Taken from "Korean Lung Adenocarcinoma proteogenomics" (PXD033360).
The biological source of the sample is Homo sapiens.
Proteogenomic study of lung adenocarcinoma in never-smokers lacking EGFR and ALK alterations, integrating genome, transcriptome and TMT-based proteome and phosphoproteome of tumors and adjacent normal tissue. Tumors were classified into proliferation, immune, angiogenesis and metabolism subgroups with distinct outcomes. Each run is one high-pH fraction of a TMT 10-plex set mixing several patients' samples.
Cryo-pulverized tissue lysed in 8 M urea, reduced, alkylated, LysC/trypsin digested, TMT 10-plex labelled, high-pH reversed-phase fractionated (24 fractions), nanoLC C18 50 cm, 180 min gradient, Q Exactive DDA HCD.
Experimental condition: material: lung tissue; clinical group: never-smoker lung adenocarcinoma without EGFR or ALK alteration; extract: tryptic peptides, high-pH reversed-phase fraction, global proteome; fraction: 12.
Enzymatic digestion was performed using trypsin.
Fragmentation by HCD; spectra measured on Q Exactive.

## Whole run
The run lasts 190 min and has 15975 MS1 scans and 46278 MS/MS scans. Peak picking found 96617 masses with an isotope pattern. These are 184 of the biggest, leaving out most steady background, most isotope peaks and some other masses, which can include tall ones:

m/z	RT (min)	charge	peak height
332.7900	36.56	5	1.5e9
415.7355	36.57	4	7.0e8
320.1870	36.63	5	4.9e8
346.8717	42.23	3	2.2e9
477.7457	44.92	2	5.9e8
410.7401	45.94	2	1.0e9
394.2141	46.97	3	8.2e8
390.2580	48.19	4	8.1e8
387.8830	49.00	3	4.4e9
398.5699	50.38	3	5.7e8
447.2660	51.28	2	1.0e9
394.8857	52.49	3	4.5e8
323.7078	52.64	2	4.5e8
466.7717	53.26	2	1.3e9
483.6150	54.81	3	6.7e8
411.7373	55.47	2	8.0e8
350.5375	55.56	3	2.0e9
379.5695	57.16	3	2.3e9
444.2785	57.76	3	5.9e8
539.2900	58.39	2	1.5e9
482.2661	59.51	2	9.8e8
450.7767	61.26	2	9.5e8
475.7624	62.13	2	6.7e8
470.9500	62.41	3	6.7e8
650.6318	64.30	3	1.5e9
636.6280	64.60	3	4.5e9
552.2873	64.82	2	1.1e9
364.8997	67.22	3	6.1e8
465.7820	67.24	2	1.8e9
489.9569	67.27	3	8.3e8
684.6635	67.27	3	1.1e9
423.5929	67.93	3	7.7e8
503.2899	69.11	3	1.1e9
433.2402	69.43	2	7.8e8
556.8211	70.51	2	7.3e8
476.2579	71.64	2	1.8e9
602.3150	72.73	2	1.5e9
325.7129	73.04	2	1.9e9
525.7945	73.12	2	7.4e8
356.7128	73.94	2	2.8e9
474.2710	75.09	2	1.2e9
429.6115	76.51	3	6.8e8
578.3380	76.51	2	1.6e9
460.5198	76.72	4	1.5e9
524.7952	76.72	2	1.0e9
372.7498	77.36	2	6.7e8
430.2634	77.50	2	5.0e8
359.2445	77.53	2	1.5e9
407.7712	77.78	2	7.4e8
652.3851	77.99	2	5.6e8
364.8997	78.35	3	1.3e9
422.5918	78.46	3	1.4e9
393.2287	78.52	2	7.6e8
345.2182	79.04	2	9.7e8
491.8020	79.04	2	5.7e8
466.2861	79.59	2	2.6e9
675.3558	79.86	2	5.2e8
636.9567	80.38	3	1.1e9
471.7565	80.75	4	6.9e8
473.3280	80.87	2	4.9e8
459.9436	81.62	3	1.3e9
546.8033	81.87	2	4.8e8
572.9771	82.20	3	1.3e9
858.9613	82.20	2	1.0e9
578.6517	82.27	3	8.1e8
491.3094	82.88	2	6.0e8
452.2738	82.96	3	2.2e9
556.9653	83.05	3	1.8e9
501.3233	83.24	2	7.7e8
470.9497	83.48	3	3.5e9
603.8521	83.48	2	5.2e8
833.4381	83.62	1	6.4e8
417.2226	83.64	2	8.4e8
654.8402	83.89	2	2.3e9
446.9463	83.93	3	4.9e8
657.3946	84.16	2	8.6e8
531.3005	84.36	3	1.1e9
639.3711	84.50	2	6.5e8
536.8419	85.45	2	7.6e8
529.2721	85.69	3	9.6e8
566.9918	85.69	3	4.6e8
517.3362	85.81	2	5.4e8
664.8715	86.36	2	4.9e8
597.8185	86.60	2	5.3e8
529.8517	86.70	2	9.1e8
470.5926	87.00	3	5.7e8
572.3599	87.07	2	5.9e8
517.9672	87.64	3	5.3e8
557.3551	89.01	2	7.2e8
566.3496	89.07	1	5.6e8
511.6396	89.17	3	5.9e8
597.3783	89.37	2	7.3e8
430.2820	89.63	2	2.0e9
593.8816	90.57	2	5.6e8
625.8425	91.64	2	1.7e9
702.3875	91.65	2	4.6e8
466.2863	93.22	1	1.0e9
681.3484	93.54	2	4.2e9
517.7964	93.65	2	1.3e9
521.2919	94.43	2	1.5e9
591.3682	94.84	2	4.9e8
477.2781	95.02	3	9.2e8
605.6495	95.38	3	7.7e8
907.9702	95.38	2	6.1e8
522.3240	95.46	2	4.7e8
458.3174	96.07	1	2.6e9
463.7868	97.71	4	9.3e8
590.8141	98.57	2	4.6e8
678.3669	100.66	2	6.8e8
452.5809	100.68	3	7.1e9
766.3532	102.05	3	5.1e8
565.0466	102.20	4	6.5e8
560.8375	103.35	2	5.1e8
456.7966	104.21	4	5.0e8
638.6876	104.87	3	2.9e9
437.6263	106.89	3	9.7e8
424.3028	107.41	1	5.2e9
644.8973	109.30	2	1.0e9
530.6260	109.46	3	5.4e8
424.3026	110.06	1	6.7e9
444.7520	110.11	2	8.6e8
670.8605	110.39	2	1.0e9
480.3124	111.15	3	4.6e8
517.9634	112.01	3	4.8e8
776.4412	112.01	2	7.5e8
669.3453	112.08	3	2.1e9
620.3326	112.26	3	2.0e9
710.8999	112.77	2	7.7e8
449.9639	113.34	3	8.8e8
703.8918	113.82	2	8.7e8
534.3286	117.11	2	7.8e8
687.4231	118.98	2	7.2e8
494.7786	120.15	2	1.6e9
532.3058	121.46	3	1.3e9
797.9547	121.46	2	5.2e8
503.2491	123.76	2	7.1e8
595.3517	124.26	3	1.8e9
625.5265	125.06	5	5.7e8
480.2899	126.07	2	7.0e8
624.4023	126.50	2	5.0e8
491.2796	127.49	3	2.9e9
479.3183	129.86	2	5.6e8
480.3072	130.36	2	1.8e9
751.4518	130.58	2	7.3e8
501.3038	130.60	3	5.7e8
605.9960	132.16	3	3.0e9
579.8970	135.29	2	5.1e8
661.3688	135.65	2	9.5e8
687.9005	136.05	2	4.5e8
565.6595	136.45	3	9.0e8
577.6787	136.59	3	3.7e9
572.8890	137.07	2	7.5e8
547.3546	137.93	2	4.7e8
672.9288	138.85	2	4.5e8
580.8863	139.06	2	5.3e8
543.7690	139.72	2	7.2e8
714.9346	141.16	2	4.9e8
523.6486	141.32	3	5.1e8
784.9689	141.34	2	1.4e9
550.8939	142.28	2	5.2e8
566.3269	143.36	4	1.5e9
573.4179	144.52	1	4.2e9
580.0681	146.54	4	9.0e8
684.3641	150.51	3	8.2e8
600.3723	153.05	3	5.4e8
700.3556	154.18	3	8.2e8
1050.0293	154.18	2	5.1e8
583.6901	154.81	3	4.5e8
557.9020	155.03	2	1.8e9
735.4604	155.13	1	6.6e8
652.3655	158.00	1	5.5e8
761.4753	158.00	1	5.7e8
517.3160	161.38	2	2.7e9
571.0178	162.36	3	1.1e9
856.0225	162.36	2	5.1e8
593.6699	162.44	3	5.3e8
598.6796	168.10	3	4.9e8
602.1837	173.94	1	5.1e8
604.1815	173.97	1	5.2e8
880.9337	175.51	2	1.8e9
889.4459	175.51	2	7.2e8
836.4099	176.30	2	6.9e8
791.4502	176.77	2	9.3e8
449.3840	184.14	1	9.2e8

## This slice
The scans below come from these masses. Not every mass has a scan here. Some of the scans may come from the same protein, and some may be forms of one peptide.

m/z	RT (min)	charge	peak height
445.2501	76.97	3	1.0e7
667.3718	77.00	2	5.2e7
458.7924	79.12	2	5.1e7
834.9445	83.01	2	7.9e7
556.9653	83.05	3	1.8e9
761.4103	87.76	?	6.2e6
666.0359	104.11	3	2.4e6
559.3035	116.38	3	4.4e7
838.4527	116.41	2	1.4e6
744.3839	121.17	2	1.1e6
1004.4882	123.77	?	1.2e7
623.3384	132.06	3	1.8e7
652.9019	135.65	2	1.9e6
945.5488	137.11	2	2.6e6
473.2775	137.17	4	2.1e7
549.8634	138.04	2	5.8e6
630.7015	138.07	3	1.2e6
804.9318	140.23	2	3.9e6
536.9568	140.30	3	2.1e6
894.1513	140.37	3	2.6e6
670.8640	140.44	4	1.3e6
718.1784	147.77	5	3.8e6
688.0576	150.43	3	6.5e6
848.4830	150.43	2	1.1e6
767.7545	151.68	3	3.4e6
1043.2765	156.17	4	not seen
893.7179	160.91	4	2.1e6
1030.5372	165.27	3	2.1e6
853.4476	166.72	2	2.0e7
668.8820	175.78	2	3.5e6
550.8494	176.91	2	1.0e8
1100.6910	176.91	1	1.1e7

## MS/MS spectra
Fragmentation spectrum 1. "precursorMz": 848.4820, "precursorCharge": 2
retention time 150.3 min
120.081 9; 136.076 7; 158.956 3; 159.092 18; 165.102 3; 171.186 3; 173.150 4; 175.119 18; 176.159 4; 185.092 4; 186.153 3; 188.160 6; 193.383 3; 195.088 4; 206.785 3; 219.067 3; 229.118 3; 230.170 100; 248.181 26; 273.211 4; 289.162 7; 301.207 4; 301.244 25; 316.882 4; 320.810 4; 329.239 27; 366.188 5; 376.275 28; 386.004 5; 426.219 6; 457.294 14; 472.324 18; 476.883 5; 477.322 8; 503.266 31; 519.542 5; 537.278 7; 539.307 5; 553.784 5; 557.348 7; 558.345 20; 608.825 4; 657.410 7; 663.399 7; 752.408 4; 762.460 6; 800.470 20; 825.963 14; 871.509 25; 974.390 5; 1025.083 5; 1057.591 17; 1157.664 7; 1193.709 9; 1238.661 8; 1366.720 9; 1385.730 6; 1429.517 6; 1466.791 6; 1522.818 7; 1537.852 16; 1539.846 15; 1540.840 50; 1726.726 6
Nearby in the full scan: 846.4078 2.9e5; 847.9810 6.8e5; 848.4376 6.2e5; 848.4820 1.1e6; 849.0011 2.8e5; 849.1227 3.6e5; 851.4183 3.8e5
Possible peptides:
- (tmt)-VQTLEAWVIHGGR at M+1: 99%
Matched peaks: 230.170 is tag ion, 329.239 is b1, 871.509 is b6, 301.244 is a1, 800.470 is b5, 558.345 is b3, 175.119 is y1, 159.092 is immonium W, 1057.591 is b7, 457.294 is b2, 1366.720 is y12, 1238.661 is y11, 289.162 is y3, 426.219 is y4, 539.307 is y5, 752.408 is b12-NH3 2+

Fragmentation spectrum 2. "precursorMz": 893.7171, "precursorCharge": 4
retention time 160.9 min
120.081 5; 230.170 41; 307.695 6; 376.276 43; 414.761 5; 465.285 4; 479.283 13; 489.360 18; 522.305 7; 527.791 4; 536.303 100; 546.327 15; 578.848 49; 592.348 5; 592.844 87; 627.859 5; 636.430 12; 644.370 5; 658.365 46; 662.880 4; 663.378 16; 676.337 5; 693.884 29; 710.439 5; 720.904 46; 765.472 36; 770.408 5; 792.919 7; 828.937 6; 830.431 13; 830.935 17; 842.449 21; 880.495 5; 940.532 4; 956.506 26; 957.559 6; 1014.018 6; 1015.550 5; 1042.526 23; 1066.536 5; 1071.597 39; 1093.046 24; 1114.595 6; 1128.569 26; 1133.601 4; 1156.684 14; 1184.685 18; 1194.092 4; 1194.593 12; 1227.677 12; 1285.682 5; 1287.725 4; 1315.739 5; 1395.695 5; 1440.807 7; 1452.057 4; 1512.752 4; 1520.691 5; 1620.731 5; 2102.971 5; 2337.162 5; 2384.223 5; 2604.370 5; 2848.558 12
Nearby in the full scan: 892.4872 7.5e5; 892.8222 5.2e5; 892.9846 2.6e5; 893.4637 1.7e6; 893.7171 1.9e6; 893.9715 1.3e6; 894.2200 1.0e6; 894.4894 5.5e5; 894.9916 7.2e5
Possible peptides:
- (tmt)-VREITENLMATGDLDQDGRISFDEFIK(tmt) at M+1: 99%
Matched peaks: 536.303 is b7 2+, 592.844 is b8 2+, 720.904 is y10 2+, 658.365 is b9 2+, 376.276 is y1, 230.170 is tag ion, 1071.597 is b7, 765.472 is y4, 693.884 is b10 2+, 956.506 is y14 2+, 1128.569 is y18 2+, 1093.046 is y17 2+, 1042.526 is y16 2+, 842.449 is y12 2+, 489.360 is y2, 1184.685 is b8, 830.935 is b13 2+ M+1, 1156.684 is a8, 479.283 is b6 2+, 830.431 is b13 2+, 636.430 is y3, 1227.677 is y8, 1194.593 is y19 2+ M+1, 1440.807 is y10, 957.559 is b6, 1114.595 is y7, 307.695 is b3 2+, 1014.018 is y15 2+, 120.081 is immonium F, 414.761 is b5 2+, 710.439 is b4-NH3, 880.495 is y5, 940.532 is b6-NH3, 1194.092 is y19 2+, 527.791 is b7-NH3 2+

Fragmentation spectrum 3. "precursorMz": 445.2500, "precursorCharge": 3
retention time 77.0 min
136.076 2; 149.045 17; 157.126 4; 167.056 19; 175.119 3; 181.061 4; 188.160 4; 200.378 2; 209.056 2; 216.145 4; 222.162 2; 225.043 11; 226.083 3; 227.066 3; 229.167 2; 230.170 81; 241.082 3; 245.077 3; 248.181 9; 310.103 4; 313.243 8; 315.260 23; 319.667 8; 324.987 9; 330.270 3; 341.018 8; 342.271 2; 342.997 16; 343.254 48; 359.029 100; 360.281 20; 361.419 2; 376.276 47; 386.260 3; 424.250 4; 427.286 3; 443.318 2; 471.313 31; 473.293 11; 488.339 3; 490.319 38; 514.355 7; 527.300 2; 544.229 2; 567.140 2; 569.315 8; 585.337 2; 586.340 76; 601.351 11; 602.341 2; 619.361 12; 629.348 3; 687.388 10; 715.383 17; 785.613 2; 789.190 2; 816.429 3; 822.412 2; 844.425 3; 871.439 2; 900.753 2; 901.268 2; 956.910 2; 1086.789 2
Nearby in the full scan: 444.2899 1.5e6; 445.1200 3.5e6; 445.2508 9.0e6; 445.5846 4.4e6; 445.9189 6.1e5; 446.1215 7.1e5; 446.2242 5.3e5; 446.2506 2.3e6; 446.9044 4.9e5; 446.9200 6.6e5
Possible peptides:
- (tmt)-IQDEENK(tmt): 99%
Matched peaks: 230.170 is tag ion, 586.340 is b3, 343.254 is b1, 376.276 is y1, 490.319 is y2, 471.313 is b2, 315.260 is a1, 715.383 is b4, 619.361 is y3, 473.293 is y2-NH3, 601.351 is y3-H2O, 687.388 is a4, 569.315 is b3-NH3, 227.066 is int DE-H2O, 844.425 is b5, 816.429 is a5, 245.077 is int DE, 602.341 is y3-NH3, 443.318 is a2

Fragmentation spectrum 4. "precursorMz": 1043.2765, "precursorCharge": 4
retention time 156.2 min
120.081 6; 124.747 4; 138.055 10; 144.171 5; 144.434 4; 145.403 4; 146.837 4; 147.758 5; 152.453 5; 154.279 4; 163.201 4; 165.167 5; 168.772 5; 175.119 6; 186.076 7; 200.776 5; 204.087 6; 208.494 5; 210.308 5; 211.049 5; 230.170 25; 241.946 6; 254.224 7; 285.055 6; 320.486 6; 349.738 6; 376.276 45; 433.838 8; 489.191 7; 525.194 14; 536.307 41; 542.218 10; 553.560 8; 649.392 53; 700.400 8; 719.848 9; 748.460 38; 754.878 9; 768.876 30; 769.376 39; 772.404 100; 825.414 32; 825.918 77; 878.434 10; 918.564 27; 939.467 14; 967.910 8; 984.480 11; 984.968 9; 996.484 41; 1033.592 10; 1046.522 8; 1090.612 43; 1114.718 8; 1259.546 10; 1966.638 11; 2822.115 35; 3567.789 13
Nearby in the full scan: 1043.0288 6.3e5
Possible peptides:
- (tmt)-ALENDPDC(cam)RHVIPMNPNTNDLFNAVGDGIVLC(cam)K(tmt) at M+3: 60%
- (tmt)-ALENDPDC(cam)RHVIPMNPNTN(deam)DLFNAVGDGIVLC(cam)K(tmt) at M+2: 10%
- (tmt)-ALENDPDC(cam)RHVIPMNPNTNDLFN(deam)AVGDGIVLC(cam)K(tmt) at M+2: 10%
- (tmt)-ALENDPDC(cam)RHVIPMNPN(deam)TNDLFNAVGDGIVLC(cam)K(tmt) at M+2: 10%
The 1 Da shift has two readings: isotope or deamidation.
Matched peaks, taking the likeliest candidate: 772.404 is b5, 825.918 is b12 2+ M+1, 649.392 is y3, 376.276 is y1, 1090.612 is y8, 996.484 is b15 2+, 536.307 is y2, 769.376 is b11 2+ M+1, 748.460 is y4, 825.414 is b12 2+, 768.876 is b11 2+, 918.564 is y6, 230.170 is tag ion, 939.467 is b14 2+, 984.480 is b7, 1033.592 is y7, 542.218 is int PNTND, 120.081 is immonium F

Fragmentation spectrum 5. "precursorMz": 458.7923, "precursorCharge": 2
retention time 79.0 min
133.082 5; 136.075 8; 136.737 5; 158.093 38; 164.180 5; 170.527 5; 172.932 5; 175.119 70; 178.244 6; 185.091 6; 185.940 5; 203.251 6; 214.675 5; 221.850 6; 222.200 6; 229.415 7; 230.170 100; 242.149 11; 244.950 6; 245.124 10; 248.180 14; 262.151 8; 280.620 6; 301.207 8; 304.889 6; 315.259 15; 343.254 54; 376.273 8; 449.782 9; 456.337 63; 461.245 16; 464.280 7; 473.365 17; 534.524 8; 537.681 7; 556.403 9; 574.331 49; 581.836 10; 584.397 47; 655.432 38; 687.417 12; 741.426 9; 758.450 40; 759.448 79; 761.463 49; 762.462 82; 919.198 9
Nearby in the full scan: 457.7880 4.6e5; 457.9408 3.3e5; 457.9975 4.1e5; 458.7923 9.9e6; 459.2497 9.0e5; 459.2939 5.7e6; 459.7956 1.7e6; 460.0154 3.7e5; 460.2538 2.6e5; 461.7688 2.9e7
Possible peptides: unidentified

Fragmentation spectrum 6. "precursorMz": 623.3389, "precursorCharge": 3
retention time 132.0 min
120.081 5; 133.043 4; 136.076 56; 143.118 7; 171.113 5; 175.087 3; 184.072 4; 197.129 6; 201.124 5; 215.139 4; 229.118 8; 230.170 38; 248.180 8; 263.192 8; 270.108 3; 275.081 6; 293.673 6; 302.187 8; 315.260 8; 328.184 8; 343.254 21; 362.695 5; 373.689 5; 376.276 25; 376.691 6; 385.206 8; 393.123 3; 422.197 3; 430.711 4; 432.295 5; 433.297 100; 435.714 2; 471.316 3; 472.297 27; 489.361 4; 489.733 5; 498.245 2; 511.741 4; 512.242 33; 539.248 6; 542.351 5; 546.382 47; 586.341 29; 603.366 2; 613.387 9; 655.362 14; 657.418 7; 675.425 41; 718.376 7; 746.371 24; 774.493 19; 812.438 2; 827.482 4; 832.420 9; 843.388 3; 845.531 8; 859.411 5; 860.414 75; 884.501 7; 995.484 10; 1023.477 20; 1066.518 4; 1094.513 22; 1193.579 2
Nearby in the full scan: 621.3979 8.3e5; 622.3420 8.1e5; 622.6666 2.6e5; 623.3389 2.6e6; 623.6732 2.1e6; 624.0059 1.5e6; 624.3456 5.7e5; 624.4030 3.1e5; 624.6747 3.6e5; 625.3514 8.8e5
Possible peptides:
- (tmt)-LENC(cam)NYAVELGK(tmt): 65%
- (tmt)-IENC(cam)NYAVELGK(tmt): 35%
The I/L forms fit the peaks equally well.
Matched peaks, taking the likeliest candidate: 433.297 is y2, 860.414 is b5, 136.076 is immonium Y, 546.382 is y3, 675.425 is y4, 230.170 is tag ion, 586.341 is b3, 472.297 is b2, 376.276 is y1, 746.371 is b4, 1094.513 is b7, 343.254 is b1, 1023.477 is b6, 774.493 is y5, 995.484 is a6, 832.420 is a5, 845.531 is y6, 315.260 is a1, 229.118 is int VE, 657.418 is y4-H2O, 718.376 is a4, 143.118 is int AV-CO, 275.081 is int NC(cam), 201.124 is int VE-CO, 171.113 is int AV, 133.043 is immonium C(cam), 1066.518 is a7, 843.388 is b5-NH3, 1193.579 is b8

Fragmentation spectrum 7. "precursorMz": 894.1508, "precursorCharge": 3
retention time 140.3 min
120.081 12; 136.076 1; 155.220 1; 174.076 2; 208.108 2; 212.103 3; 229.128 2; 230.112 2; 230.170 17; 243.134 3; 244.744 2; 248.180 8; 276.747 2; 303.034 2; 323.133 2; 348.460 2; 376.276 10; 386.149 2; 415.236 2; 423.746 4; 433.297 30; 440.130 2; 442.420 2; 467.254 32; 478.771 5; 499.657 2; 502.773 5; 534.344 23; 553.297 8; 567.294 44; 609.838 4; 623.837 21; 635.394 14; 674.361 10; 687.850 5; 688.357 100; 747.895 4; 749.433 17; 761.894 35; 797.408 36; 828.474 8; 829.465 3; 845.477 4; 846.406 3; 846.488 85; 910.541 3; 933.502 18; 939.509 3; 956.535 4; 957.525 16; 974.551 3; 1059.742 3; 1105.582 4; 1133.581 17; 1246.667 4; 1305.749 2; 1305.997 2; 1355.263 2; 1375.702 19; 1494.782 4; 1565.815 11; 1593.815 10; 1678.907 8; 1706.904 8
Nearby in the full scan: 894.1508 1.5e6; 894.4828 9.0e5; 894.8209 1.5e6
Possible peptides:
- (tmt)-RVTTMDAELEFAIQPNTTGK(tmt): 99%
Matched peaks: 688.357 is b10 2+, 846.488 is y6, 567.294 is b8 2+, 797.408 is b12 2+, 761.894 is b11 2+, 467.254 is b6 2+, 433.297 is y2, 534.344 is y3, 623.837 is b9 2+, 1375.702 is b10, 933.502 is b6, 749.433 is y5, 1133.581 is b8, 230.170 is tag ion, 957.525 is y7-NH3, 635.394 is y4, 120.081 is immonium F, 1565.815 is a12, 1593.815 is b12, 376.276 is y1, 828.474 is y6-H2O, 1678.907 is a13, 1706.904 is b13, 478.771 is y7-H2O 2+, 502.773 is b7 2+, 956.535 is y7-H2O, 423.746 is y6 2+, 1246.667 is b9, 1105.582 is a8, 829.465 is y6-NH3, 212.103 is int PN, 243.134 is int EL, 974.551 is y7, 415.236 is y6-NH3 2+

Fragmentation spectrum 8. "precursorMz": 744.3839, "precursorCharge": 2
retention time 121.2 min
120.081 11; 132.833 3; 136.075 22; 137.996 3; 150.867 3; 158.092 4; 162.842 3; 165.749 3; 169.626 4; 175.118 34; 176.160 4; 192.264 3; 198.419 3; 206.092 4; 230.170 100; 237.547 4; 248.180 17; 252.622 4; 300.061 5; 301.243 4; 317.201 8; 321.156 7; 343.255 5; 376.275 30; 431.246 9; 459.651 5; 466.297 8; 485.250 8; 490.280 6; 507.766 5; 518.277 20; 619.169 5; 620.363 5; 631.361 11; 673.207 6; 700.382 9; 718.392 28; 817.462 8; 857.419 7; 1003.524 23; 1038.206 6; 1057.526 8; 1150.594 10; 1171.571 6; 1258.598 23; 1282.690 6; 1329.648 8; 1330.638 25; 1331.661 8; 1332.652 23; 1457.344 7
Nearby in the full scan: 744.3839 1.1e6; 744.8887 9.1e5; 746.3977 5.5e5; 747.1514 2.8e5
Possible peptides:
- (tmt)-SNSISVGEFYR: 90%
Matched peaks: 230.170 is tag ion, 175.118 is y1, 718.392 is b5, 1003.524 is b8, 136.075 is immonium Y, 518.277 is b3, 631.361 is b4, 120.081 is immonium F, 1150.594 is b9, 700.382 is b5-H2O, 431.246 is b2, 485.250 is y3, 817.462 is b6, 1057.526 is y9, 317.201 is b1, 857.419 is y7, 321.156 is y2-NH3, 1171.571 is y10, 490.280 is a3, 158.092 is y1-NH3

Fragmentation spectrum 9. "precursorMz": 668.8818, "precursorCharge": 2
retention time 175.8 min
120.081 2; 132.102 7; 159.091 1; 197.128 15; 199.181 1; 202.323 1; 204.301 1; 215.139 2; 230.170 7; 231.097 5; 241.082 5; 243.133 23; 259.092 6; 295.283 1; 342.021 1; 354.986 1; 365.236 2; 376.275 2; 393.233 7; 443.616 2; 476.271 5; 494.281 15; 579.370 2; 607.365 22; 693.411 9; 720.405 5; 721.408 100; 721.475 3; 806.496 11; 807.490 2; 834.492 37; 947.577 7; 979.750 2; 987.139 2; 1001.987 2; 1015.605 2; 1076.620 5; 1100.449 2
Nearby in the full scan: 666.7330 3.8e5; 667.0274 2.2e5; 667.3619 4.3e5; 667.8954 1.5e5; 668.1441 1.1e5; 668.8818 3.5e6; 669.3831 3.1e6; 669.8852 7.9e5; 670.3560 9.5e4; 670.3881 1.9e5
Possible peptides:
- (tmt)-YTLNILEEI: 99%
Matched peaks: 721.408 is b4, 834.492 is b5, 243.133 is y2-H2O, 607.365 is b3, 494.281 is b2, 197.128 is int TL-H2O, 806.496 is a5, 693.411 is a4, 132.102 is y1, 393.233 is b1, 947.577 is b6, 230.170 is tag ion, 259.092 is int EE, 1076.620 is b7, 241.082 is int EE-H2O, 231.097 is int EE-CO, 476.271 is b2-H2O, 215.139 is int TL, 579.370 is a3, 365.236 is a1

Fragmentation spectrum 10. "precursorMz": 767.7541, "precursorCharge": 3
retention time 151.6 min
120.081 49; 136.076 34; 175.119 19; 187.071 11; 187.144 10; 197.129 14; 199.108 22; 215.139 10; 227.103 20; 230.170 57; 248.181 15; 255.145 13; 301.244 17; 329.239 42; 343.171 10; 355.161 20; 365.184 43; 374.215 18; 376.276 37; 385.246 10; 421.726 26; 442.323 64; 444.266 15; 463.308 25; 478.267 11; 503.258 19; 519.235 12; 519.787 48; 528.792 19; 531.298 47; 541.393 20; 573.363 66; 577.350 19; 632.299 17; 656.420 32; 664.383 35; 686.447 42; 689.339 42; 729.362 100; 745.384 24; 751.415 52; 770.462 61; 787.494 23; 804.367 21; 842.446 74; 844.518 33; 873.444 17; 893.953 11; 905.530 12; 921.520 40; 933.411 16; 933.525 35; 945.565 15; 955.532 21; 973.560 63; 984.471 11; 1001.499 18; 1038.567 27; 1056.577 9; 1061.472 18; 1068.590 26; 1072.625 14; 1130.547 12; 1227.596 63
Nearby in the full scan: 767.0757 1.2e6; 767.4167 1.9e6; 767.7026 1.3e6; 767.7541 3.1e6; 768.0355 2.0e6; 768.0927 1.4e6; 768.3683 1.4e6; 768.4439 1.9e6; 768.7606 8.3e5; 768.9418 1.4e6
Possible peptides:
- (tmt)-EAM(ox)TDIITLFGLSSNSK(tmt): 90%
Matched peaks: 729.362 is b5-CH4SO, 842.446 is b6-CH4SO, 230.170 is tag ion, 751.415 is y5, 120.081 is immonium F, 921.520 is y7, 376.276 is y1, 664.383 is y4, 1068.590 is y8, 463.308 is y2, 955.532 is b7-CH4SO, 577.350 is y3, 1056.577 is b8-CH4SO

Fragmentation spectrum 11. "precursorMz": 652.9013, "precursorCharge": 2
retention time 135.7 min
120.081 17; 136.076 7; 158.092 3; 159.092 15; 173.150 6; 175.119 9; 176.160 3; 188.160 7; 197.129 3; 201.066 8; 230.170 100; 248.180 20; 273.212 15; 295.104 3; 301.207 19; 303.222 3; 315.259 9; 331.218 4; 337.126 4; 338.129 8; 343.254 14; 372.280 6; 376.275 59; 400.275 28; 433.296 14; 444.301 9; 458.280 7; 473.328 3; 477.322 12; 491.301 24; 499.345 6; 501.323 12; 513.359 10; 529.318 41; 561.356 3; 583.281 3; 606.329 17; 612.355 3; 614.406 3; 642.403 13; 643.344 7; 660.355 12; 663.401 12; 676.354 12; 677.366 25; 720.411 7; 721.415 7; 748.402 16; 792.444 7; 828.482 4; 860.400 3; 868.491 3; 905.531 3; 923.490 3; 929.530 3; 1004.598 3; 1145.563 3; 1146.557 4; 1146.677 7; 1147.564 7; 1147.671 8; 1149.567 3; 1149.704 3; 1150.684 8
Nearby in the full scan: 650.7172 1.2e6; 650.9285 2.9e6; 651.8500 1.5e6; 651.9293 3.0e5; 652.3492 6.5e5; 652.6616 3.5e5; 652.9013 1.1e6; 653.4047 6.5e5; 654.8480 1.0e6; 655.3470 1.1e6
Possible peptides:
- (tmt)-AVLQ(deam)WTK(tmt): 99%
Matched peaks: 230.170 is tag ion, 376.275 is y1, 400.275 is b2, 301.207 is b1, 273.212 is a1, 159.092 is immonium W, 642.403 is b4, 477.322 is y2, 663.401 is y3, 513.359 is b3, 792.444 is y4, 372.280 is a2, 828.482 is b5, 1004.598 is y6, 614.406 is a4, 905.531 is y5, 929.530 is b6

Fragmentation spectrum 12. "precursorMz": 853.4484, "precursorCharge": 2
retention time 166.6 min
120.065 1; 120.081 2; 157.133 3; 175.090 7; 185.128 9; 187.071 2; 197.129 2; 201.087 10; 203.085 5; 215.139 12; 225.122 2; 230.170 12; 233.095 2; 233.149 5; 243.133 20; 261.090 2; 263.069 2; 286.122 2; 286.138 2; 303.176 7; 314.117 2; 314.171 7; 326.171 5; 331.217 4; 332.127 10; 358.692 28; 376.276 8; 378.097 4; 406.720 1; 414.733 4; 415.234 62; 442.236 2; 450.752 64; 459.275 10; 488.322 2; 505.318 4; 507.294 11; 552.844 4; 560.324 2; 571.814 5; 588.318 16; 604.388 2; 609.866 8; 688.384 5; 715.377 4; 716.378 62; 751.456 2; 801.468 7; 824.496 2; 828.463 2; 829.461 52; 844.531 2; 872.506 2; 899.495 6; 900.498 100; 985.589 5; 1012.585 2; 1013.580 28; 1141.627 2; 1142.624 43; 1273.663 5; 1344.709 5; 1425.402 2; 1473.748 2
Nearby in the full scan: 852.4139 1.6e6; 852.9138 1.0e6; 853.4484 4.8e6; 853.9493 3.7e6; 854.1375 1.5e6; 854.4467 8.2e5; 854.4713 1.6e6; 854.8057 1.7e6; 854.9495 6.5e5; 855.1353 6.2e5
Possible peptides:
- (tmt)-TQEQLALEMAELT: 99%
Matched peaks: 900.498 is b6, 716.378 is b4, 829.461 is b5, 1142.624 is b8, 1013.580 is b7, 243.133 is int LE, 588.318 is b3, 215.139 is y2-H2O, 230.170 is tag ion, 332.127 is int EMA, 201.087 is int AE, 459.275 is b2, 185.128 is int LA, 314.171 is int ALE, 801.468 is a5, 175.090 is int MA-CO, 203.085 is int MA, 1273.663 is b9, 688.384 is a4, 233.149 is y2, 985.589 is a7, 1344.709 is b10, 331.217 is b1, 157.133 is int LA-CO, 872.506 is a6, 261.090 is int EM, 314.117 is int EMA-H2O, 225.122 is int LE-H2O, 560.324 is a3, 1473.748 is b11, 233.095 is int EM-CO, 120.065 is y1

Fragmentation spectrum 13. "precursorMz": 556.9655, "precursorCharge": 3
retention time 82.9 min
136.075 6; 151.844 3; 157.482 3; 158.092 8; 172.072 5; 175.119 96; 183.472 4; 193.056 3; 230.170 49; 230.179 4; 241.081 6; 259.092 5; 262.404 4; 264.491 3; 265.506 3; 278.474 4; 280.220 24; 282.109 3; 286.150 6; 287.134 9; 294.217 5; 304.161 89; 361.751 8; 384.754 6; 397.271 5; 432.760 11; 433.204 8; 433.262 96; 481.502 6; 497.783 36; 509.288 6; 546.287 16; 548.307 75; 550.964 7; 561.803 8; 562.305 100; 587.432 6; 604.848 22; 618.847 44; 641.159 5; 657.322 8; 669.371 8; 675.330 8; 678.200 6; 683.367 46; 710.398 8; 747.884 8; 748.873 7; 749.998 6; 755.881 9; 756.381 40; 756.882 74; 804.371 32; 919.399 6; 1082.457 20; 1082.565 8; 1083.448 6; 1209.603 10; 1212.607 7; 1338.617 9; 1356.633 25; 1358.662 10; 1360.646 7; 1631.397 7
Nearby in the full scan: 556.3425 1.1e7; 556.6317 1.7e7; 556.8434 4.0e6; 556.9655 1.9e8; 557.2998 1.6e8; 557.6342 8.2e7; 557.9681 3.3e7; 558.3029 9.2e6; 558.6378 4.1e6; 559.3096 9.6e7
Possible peptides:
- (tmt)-K(tmt)YDEELEER: 99%
Matched peaks: 562.305 is b5 2+, 433.262 is b3 2+, 175.119 is y1, 304.161 is y2, 230.170 is tag ion, 683.367 is b7 2+, 618.847 is b6 2+, 497.783 is b4 2+, 804.371 is y6, 1082.457 is y8, 546.287 is y4, 287.134 is y2-NH3, 747.884 is b8 2+, 675.330 is y5, 158.092 is y1-NH3, 433.204 is y3, 657.322 is y5-H2O, 550.964 is parent-H2O 3+, 919.399 is y7, 587.432 is b1, 286.150 is y2-H2O, 136.075 is immonium Y, 241.081 is int EE-H2O, 259.092 is int EE, 294.217 is b1 2+

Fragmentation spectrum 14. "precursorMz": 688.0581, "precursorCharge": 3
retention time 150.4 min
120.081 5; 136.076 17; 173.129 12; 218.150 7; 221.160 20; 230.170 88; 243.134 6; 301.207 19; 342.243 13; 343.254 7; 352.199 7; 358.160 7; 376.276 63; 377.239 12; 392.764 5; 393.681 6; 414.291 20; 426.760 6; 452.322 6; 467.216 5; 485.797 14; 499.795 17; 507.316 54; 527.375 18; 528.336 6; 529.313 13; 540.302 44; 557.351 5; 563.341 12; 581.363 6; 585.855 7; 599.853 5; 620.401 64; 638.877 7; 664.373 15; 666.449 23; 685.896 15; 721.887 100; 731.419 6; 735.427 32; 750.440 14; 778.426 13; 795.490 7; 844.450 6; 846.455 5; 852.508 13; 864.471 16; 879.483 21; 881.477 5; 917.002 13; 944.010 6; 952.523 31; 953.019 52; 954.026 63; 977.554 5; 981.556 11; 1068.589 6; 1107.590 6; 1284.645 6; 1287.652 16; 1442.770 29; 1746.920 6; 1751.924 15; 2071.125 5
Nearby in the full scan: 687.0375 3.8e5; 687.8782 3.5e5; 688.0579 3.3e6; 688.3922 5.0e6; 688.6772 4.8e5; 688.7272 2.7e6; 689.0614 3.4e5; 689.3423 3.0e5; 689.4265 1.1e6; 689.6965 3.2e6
Possible peptides:
- (tmt)-ALLREGESLEDLMK(tmt): 99%
Matched peaks: 721.887 is b11 2+, 230.170 is tag ion, 620.401 is y3, 376.276 is y1, 507.316 is y2, 735.427 is y4, 1442.770 is b11, 666.449 is b4-NH3, 414.291 is b2, 301.207 is b1, 527.375 is b3, 499.795 is b7 2+, 864.471 is y5, 664.373 is b10 2+, 778.426 is b12 2+, 852.508 is b6-NH3, 342.243 is b4 2+, 981.556 is b7-NH3, 795.490 is b5-NH3, 358.160 is int LED, 1068.589 is b8-NH3, 426.760 is b6-NH3 2+, 243.134 is int LE, 977.554 is y6, 881.477 is y13 2+, 846.455 is y5-H2O, 599.853 is b9 2+

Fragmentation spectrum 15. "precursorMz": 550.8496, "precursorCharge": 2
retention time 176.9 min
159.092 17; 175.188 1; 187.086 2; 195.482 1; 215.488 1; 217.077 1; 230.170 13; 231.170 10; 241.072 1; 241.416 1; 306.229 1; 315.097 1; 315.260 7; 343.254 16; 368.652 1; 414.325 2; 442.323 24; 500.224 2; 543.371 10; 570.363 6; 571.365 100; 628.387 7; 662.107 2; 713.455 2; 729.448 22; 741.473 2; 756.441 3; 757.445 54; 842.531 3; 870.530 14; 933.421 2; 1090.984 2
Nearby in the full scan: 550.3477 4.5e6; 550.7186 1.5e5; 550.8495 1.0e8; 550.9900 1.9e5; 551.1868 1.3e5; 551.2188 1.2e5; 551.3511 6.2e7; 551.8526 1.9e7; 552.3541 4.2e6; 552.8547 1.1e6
Possible peptides:
- (tmt)-LVEWIIV: 95%
Matched peaks: 571.365 is b3, 757.445 is b4, 442.323 is b2, 729.448 is a4, 159.092 is immonium W, 343.254 is b1, 870.530 is b5, 230.170 is tag ion, 231.170 is y2, 543.371 is a3, 315.260 is a1, 842.531 is a5, 414.325 is a2

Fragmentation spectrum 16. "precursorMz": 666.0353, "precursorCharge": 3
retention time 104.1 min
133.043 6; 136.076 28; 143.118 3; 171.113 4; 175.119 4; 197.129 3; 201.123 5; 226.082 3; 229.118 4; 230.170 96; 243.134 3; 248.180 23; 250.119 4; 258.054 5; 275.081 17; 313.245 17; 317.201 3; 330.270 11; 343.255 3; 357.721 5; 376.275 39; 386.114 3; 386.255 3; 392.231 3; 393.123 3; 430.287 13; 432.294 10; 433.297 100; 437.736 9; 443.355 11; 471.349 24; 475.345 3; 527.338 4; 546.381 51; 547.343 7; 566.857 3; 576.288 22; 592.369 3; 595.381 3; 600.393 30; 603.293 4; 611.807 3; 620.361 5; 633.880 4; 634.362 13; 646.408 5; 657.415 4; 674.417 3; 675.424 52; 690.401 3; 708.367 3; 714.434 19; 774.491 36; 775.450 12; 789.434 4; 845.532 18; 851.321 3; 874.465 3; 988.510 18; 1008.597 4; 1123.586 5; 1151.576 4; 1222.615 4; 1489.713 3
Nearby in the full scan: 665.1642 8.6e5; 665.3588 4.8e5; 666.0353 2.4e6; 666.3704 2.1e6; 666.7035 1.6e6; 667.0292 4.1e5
Possible peptides:
- K(tmt)LENC(cam)NYAVELGK(tmt): 65%
- K(tmt)IENC(cam)NYAVELGK(tmt): 30%
The I/L forms fit the peaks equally well.
Matched peaks, taking the likeliest candidate: 433.297 is y2, 230.170 is tag ion, 675.424 is y4, 546.381 is y3, 376.275 is y1, 774.491 is y5, 600.393 is b3, 136.076 is immonium Y, 471.349 is b2, 576.288 is b7 2+, 714.434 is b4, 845.532 is y6, 988.510 is b6, 275.081 is int NC(cam), 443.355 is a2, 330.270 is a1, 437.736 is b5 2+, 133.043 is immonium C(cam), 357.721 is b4 2+, 201.123 is int VE-CO, 657.415 is y4-H2O, 171.113 is int AV, 603.293 is b8-NH3 2+, 229.118 is int VE, 1008.597 is y7, 1222.615 is b8, 1151.576 is b7, 243.134 is int LE, 611.807 is b8 2+, 874.465 is b5, 143.118 is int AV-CO

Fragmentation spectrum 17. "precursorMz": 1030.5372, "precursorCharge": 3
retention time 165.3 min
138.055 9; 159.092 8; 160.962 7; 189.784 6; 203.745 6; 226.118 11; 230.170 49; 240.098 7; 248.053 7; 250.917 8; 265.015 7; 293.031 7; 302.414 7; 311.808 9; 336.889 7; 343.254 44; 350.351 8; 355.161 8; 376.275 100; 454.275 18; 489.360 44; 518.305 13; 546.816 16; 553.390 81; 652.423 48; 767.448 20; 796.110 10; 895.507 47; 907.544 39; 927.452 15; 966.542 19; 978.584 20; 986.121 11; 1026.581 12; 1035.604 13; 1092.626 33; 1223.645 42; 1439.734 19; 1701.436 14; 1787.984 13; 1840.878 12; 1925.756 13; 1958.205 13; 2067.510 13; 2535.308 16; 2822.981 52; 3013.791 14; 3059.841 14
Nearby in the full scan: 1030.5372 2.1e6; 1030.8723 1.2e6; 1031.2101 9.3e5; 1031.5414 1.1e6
Possible peptides:
- (tmt)-LPLPQEAGGMSELQWEQAQDYLK(tmt): 99%
Matched peaks: 376.275 is y1, 553.390 is b3, 230.170 is tag ion, 652.423 is y3, 895.507 is y5, 343.254 is b1, 489.360 is y2, 907.544 is b6, 1092.626 is b9, 767.448 is y4, 978.584 is b7, 966.542 is y6, 1439.734 is b12, 1035.604 is b8, 226.118 is int PQ, 355.161 is int PQE, 159.092 is immonium W

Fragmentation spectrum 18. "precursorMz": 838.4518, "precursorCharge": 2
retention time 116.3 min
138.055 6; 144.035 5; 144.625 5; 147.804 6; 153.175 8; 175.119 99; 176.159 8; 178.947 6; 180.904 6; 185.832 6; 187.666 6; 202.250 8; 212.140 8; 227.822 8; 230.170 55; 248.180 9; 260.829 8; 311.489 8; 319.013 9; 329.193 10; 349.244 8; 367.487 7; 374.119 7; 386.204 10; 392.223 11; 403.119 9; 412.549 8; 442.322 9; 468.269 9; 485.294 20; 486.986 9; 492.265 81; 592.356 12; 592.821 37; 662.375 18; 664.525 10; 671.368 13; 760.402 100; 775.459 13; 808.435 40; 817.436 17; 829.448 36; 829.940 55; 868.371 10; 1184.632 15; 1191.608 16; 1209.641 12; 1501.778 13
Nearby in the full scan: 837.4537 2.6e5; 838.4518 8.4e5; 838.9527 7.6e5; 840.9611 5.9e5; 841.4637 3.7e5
Possible peptides:
- (tmt)-FDGILTEGEGPRR: 98%
Matched peaks: 175.119 is y1, 492.265 is b2, 230.170 is tag ion, 829.940 is parent-NH3 2+, 592.821 is y11 2+, 829.448 is parent-H2O 2+, 485.294 is y4, 662.375 is b4, 1191.608 is b9, 1184.632 is y11, 775.459 is b5, 671.368 is y6, 1501.778 is b12, 468.269 is y4-NH3, 349.244 is a1

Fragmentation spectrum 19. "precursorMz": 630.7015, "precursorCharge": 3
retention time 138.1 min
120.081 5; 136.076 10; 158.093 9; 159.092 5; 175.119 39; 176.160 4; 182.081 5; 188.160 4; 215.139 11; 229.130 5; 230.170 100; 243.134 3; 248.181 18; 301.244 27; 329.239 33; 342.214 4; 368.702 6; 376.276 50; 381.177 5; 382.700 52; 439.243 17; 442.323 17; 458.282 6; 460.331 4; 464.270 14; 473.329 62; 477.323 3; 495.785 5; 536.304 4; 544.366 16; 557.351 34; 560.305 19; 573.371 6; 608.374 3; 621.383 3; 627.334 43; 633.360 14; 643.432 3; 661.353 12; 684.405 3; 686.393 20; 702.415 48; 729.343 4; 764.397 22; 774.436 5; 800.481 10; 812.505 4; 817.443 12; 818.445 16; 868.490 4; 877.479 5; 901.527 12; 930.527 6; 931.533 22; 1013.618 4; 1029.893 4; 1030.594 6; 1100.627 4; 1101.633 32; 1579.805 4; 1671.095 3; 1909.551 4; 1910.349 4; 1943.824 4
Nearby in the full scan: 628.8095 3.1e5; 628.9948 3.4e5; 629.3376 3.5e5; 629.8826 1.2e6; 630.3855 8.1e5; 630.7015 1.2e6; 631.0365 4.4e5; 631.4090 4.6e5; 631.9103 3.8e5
Possible peptides:
- (tmt)-AYYHLLEQVAPK(tmt): 99%
Matched peaks: 230.170 is tag ion, 473.329 is y2, 382.700 is b4 2+, 376.276 is y1, 627.334 is b3, 764.397 is b4, 560.305 is b7 2+, 439.243 is b5 2+, 544.366 is y3, 464.270 is b2, 136.076 is immonium Y, 495.785 is b6 2+, 877.479 is b5, 1013.618 is y7, 643.432 is y4
Further peaks fit a co-eluting peptide: (tmt)-VLDELTLAR/2 at m/z 629.88, with 175.119 is y1, 442.323 is b2, 557.351 is b3, 573.371 is y5, 686.393 is b4, 702.415 is y6, 817.443 is y7, 930.527 is y8

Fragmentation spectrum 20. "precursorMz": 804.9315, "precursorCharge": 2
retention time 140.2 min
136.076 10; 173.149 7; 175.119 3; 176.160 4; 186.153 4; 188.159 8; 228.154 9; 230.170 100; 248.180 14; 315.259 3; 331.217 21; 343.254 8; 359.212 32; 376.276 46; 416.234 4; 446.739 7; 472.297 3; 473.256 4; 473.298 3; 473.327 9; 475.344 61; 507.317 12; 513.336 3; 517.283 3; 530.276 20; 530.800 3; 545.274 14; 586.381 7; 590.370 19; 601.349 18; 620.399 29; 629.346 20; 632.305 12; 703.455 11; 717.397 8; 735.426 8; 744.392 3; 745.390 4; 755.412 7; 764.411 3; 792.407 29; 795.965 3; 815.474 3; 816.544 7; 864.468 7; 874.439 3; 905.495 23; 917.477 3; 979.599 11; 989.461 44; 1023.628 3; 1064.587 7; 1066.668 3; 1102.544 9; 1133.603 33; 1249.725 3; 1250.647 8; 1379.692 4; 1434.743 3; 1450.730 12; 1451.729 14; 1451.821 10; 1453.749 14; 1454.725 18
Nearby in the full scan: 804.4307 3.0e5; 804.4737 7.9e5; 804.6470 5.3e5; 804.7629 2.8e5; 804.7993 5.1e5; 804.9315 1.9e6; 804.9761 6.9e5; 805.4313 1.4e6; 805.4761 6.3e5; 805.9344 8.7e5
Compared with scan 14, the neutral mass is about 453.30 Da lighter. Recurring here: scan 14's y1, y2, y3, y4 and y5. Moved by the same mass: scan 14's b11 to 989.461 (b7 here).
Possible peptides:
- (tmt)-EGESLEDLMK(tmt): 99%
Matched peaks: 230.170 is tag ion, 376.276 is y1, 989.461 is b7, 359.212 is b1, 620.399 is y3, 331.217 is a1, 545.274 is b3, 507.317 is y2, 632.305 is b4, 1102.544 is b8, 717.397 is a5, 735.426 is y4, 1250.647 is y9, 864.468 is y5, 1064.587 is y7, 745.390 is b5, 416.234 is b2, 517.283 is a3, 874.439 is b6
Further peaks fit a co-eluting peptide: (tmt)-ENGVYLIDVK(tmt)/2 at m/z 804.47, with 473.256 is b2, 475.344 is y2, 530.276 is b3, 590.370 is y3, 629.346 is b4, 703.455 is y4, 792.407 is b5, 816.544 is y5, 905.495 is b6, 979.599 is y6, 1133.603 is b8, 1249.725 is y9

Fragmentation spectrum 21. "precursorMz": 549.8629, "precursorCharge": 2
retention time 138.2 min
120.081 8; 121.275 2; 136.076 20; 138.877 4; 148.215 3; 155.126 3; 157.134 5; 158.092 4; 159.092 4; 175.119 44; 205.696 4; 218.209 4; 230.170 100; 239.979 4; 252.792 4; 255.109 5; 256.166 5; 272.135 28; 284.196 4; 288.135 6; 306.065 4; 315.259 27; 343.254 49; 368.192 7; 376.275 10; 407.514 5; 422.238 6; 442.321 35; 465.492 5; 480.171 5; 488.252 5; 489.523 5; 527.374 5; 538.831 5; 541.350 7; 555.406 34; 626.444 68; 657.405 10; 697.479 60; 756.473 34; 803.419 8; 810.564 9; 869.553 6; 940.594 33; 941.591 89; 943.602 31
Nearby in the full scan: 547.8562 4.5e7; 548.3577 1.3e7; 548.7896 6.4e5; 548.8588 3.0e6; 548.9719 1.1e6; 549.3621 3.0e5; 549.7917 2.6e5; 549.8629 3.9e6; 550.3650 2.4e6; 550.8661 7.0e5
Possible peptides:
- (tmt)-LVLAALNR: 99%
Matched peaks: 230.170 is tag ion, 626.444 is b4, 697.479 is b5, 343.254 is b1, 175.119 is y1, 442.321 is b2, 756.473 is y7, 555.406 is b3, 272.135 is y2-NH3, 315.259 is a1, 657.405 is y6, 810.564 is b6, 541.350 is parent-NH3 2+, 256.166 is int LAA, 284.196 is int VLA, 158.092 is y1-NH3

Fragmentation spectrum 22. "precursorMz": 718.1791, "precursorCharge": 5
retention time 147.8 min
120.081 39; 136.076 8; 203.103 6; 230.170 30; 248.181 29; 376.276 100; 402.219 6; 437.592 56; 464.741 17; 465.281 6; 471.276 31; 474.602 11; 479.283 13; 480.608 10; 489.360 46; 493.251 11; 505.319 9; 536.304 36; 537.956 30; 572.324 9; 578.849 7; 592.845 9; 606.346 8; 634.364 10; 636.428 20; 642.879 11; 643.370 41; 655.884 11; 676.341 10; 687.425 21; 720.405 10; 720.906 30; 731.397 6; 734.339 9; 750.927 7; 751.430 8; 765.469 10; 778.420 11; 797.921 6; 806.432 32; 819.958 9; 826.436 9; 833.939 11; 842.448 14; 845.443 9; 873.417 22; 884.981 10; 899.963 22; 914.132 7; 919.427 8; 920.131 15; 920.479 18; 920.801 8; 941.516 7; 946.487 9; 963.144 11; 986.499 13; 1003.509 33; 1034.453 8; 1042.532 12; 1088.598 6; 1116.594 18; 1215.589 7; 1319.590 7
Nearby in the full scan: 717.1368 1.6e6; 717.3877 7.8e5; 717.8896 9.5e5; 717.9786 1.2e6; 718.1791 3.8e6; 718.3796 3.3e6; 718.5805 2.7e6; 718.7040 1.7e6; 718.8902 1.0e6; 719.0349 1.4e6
Possible peptides:
- (tmt)-VREITENLM(ox)ATGDLDQDGRISFDEFIK(tmt): 90%
Matched peaks: 376.276 is y1, 489.360 is y2, 120.081 is immonium F, 536.304 is b7 2+, 230.170 is tag ion, 720.906 is y10 2+, 899.963 is y13 2+, 636.428 is y3, 842.448 is y12 2+, 479.283 is b6 2+, 1042.532 is y16 2+, 833.939 is y12-NH3 2+, 778.420 is y11 2+, 765.469 is y4, 592.845 is b8 2+

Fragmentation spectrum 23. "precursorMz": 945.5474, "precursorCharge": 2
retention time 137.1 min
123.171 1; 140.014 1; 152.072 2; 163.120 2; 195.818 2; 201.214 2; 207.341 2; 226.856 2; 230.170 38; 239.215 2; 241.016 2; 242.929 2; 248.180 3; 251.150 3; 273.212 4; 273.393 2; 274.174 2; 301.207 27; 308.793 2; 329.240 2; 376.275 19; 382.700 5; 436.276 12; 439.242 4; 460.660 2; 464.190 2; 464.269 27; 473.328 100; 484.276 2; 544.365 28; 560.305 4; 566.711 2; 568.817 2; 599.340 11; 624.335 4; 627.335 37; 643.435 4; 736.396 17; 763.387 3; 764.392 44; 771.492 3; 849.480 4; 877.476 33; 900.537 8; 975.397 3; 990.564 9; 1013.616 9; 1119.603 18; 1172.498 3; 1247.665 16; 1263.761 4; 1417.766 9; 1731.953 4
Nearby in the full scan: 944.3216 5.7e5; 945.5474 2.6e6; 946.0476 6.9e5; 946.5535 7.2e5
Same neutral mass as scan 19, at another charge. Recurring here: scan 19's b4, b5, b7 2+, y1, y2, y3, y4 and y7.
Possible peptides:
- (tmt)-AYYHLLEQVAPK(tmt): 99%
Matched peaks: 473.328 is y2, 764.392 is b4, 230.170 is tag ion, 627.335 is b3, 877.476 is b5, 544.365 is y3, 301.207 is b1, 464.269 is b2, 376.275 is y1, 1119.603 is b7, 736.396 is a4, 1247.665 is b8, 436.276 is a2, 599.340 is a3, 1013.616 is y7, 990.564 is b6, 1417.766 is b10, 900.537 is y6, 849.480 is a5, 560.305 is b7 2+, 643.435 is y4, 1263.761 is y9, 273.212 is a1, 624.335 is b8 2+, 771.492 is y5, 251.150 is int HL, 464.190 is int YYH, 484.276 is int LLEQ

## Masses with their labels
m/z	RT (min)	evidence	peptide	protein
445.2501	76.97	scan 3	(tmt)-IQDEENK(tmt)	ERO1A
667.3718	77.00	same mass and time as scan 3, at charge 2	(tmt)-IQDEENK(tmt)	ERO1A
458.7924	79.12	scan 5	no label	-
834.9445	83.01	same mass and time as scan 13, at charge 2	(tmt)-K(tmt)YDEELEER	TAGLN
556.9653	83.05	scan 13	(tmt)-K(tmt)YDEELEER	TAGLN
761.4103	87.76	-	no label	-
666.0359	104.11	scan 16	K(tmt)LENC(cam)NYAVELGK(tmt) (I or L uncertain)	LCP1 (or a close relative)
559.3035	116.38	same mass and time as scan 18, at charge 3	(tmt)-FDGILTEGEGPRR	ERO1A
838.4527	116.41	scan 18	(tmt)-FDGILTEGEGPRR	ERO1A
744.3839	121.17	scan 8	(tmt)-SNSISVGEFYR	LRRK2
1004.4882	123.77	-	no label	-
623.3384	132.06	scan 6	(tmt)-LENC(cam)NYAVELGK(tmt) (I or L uncertain)	LCP1 (or a close relative)
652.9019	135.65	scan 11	(tmt)-AVLQ(deam)WTK(tmt)	ERO1A
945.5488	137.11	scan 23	(tmt)-AYYHLLEQVAPK(tmt)	LCP1
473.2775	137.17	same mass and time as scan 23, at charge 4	(tmt)-AYYHLLEQVAPK(tmt)	LCP1
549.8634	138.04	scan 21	(tmt)-LVLAALNR	LRRK2
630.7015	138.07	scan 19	(tmt)-AYYHLLEQVAPK(tmt)	LCP1
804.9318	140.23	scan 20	(tmt)-EGESLEDLMK(tmt)	LCP1
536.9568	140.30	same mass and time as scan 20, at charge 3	(tmt)-EGESLEDLMK(tmt)	LCP1
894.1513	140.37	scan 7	(tmt)-RVTTMDAELEFAIQPNTTGK(tmt)	MSN (or a close relative)
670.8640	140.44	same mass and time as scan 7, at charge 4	(tmt)-RVTTMDAELEFAIQPNTTGK(tmt)	MSN (or a close relative)
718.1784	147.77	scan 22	(tmt)-VREITENLM(ox)ATGDLDQDGRISFDEFIK(tmt)	LCP1
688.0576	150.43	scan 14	(tmt)-ALLREGESLEDLMK(tmt)	LCP1
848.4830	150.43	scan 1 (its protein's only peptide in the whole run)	(tmt)-VQTLEAWVIHGGR at M+1	CD38 (rests on one peptide)
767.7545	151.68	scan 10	(tmt)-EAM(ox)TDIITLFGLSSNSK(tmt)	CPT1A
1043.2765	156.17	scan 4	(tmt)-ALENDPDC(cam)RHVIPMNPNTNDLFNAVGDGIVLC(cam)K(tmt) at M+3 (uncertain)	LCP1
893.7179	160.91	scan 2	(tmt)-VREITENLMATGDLDQDGRISFDEFIK(tmt) at M+1	LCP1
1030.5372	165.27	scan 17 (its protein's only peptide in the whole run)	(tmt)-LPLPQEAGGMSELQWEQAQDYLK(tmt)	MMP7 (rests on one peptide)
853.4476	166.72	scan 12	(tmt)-TQEQLALEMAELT	MSN
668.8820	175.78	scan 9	(tmt)-YTLNILEEI	LCP1
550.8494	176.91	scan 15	(tmt)-LVEWIIV	TAGLN
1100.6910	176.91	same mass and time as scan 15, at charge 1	(tmt)-LVEWIIV	TAGLN

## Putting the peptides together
- Scans 2, 4, 6, 9, 14, 16, 19, 20, 22 and 23: 8 peptides of Plastin-2 (LCP1, P13796). These scans cover residues 50-76, 133-165, 250-263, 298-309, 456-468 and 502-510 of its 627 residues. 2 of the peptides could also come from a close relative.
- Scans 3, 11 and 18: 3 peptides of ERO1-like protein alpha (ERO1A, Q96HE7). These scans cover residues 151-157, 288-300 and 335-341 of its 468 residues.
- Scans 7 and 12: 2 peptides of Moesin (MSN, P26038). These scans cover residues 8-27 and 413-425 of its 577 residues. 1 of the peptides could also come from a close relative.
- Scans 8 and 21: 2 peptides of Leucine-rich repeat serine/threonine-protein kinase 2 (LRRK2, Q5S007). These scans cover residues 545-552 and 908-918 of its 2527 residues.
- Scans 13 and 15: 2 peptides of Transgelin (TAGLN, Q01995). These scans cover residues 21-36 of its 201 residues.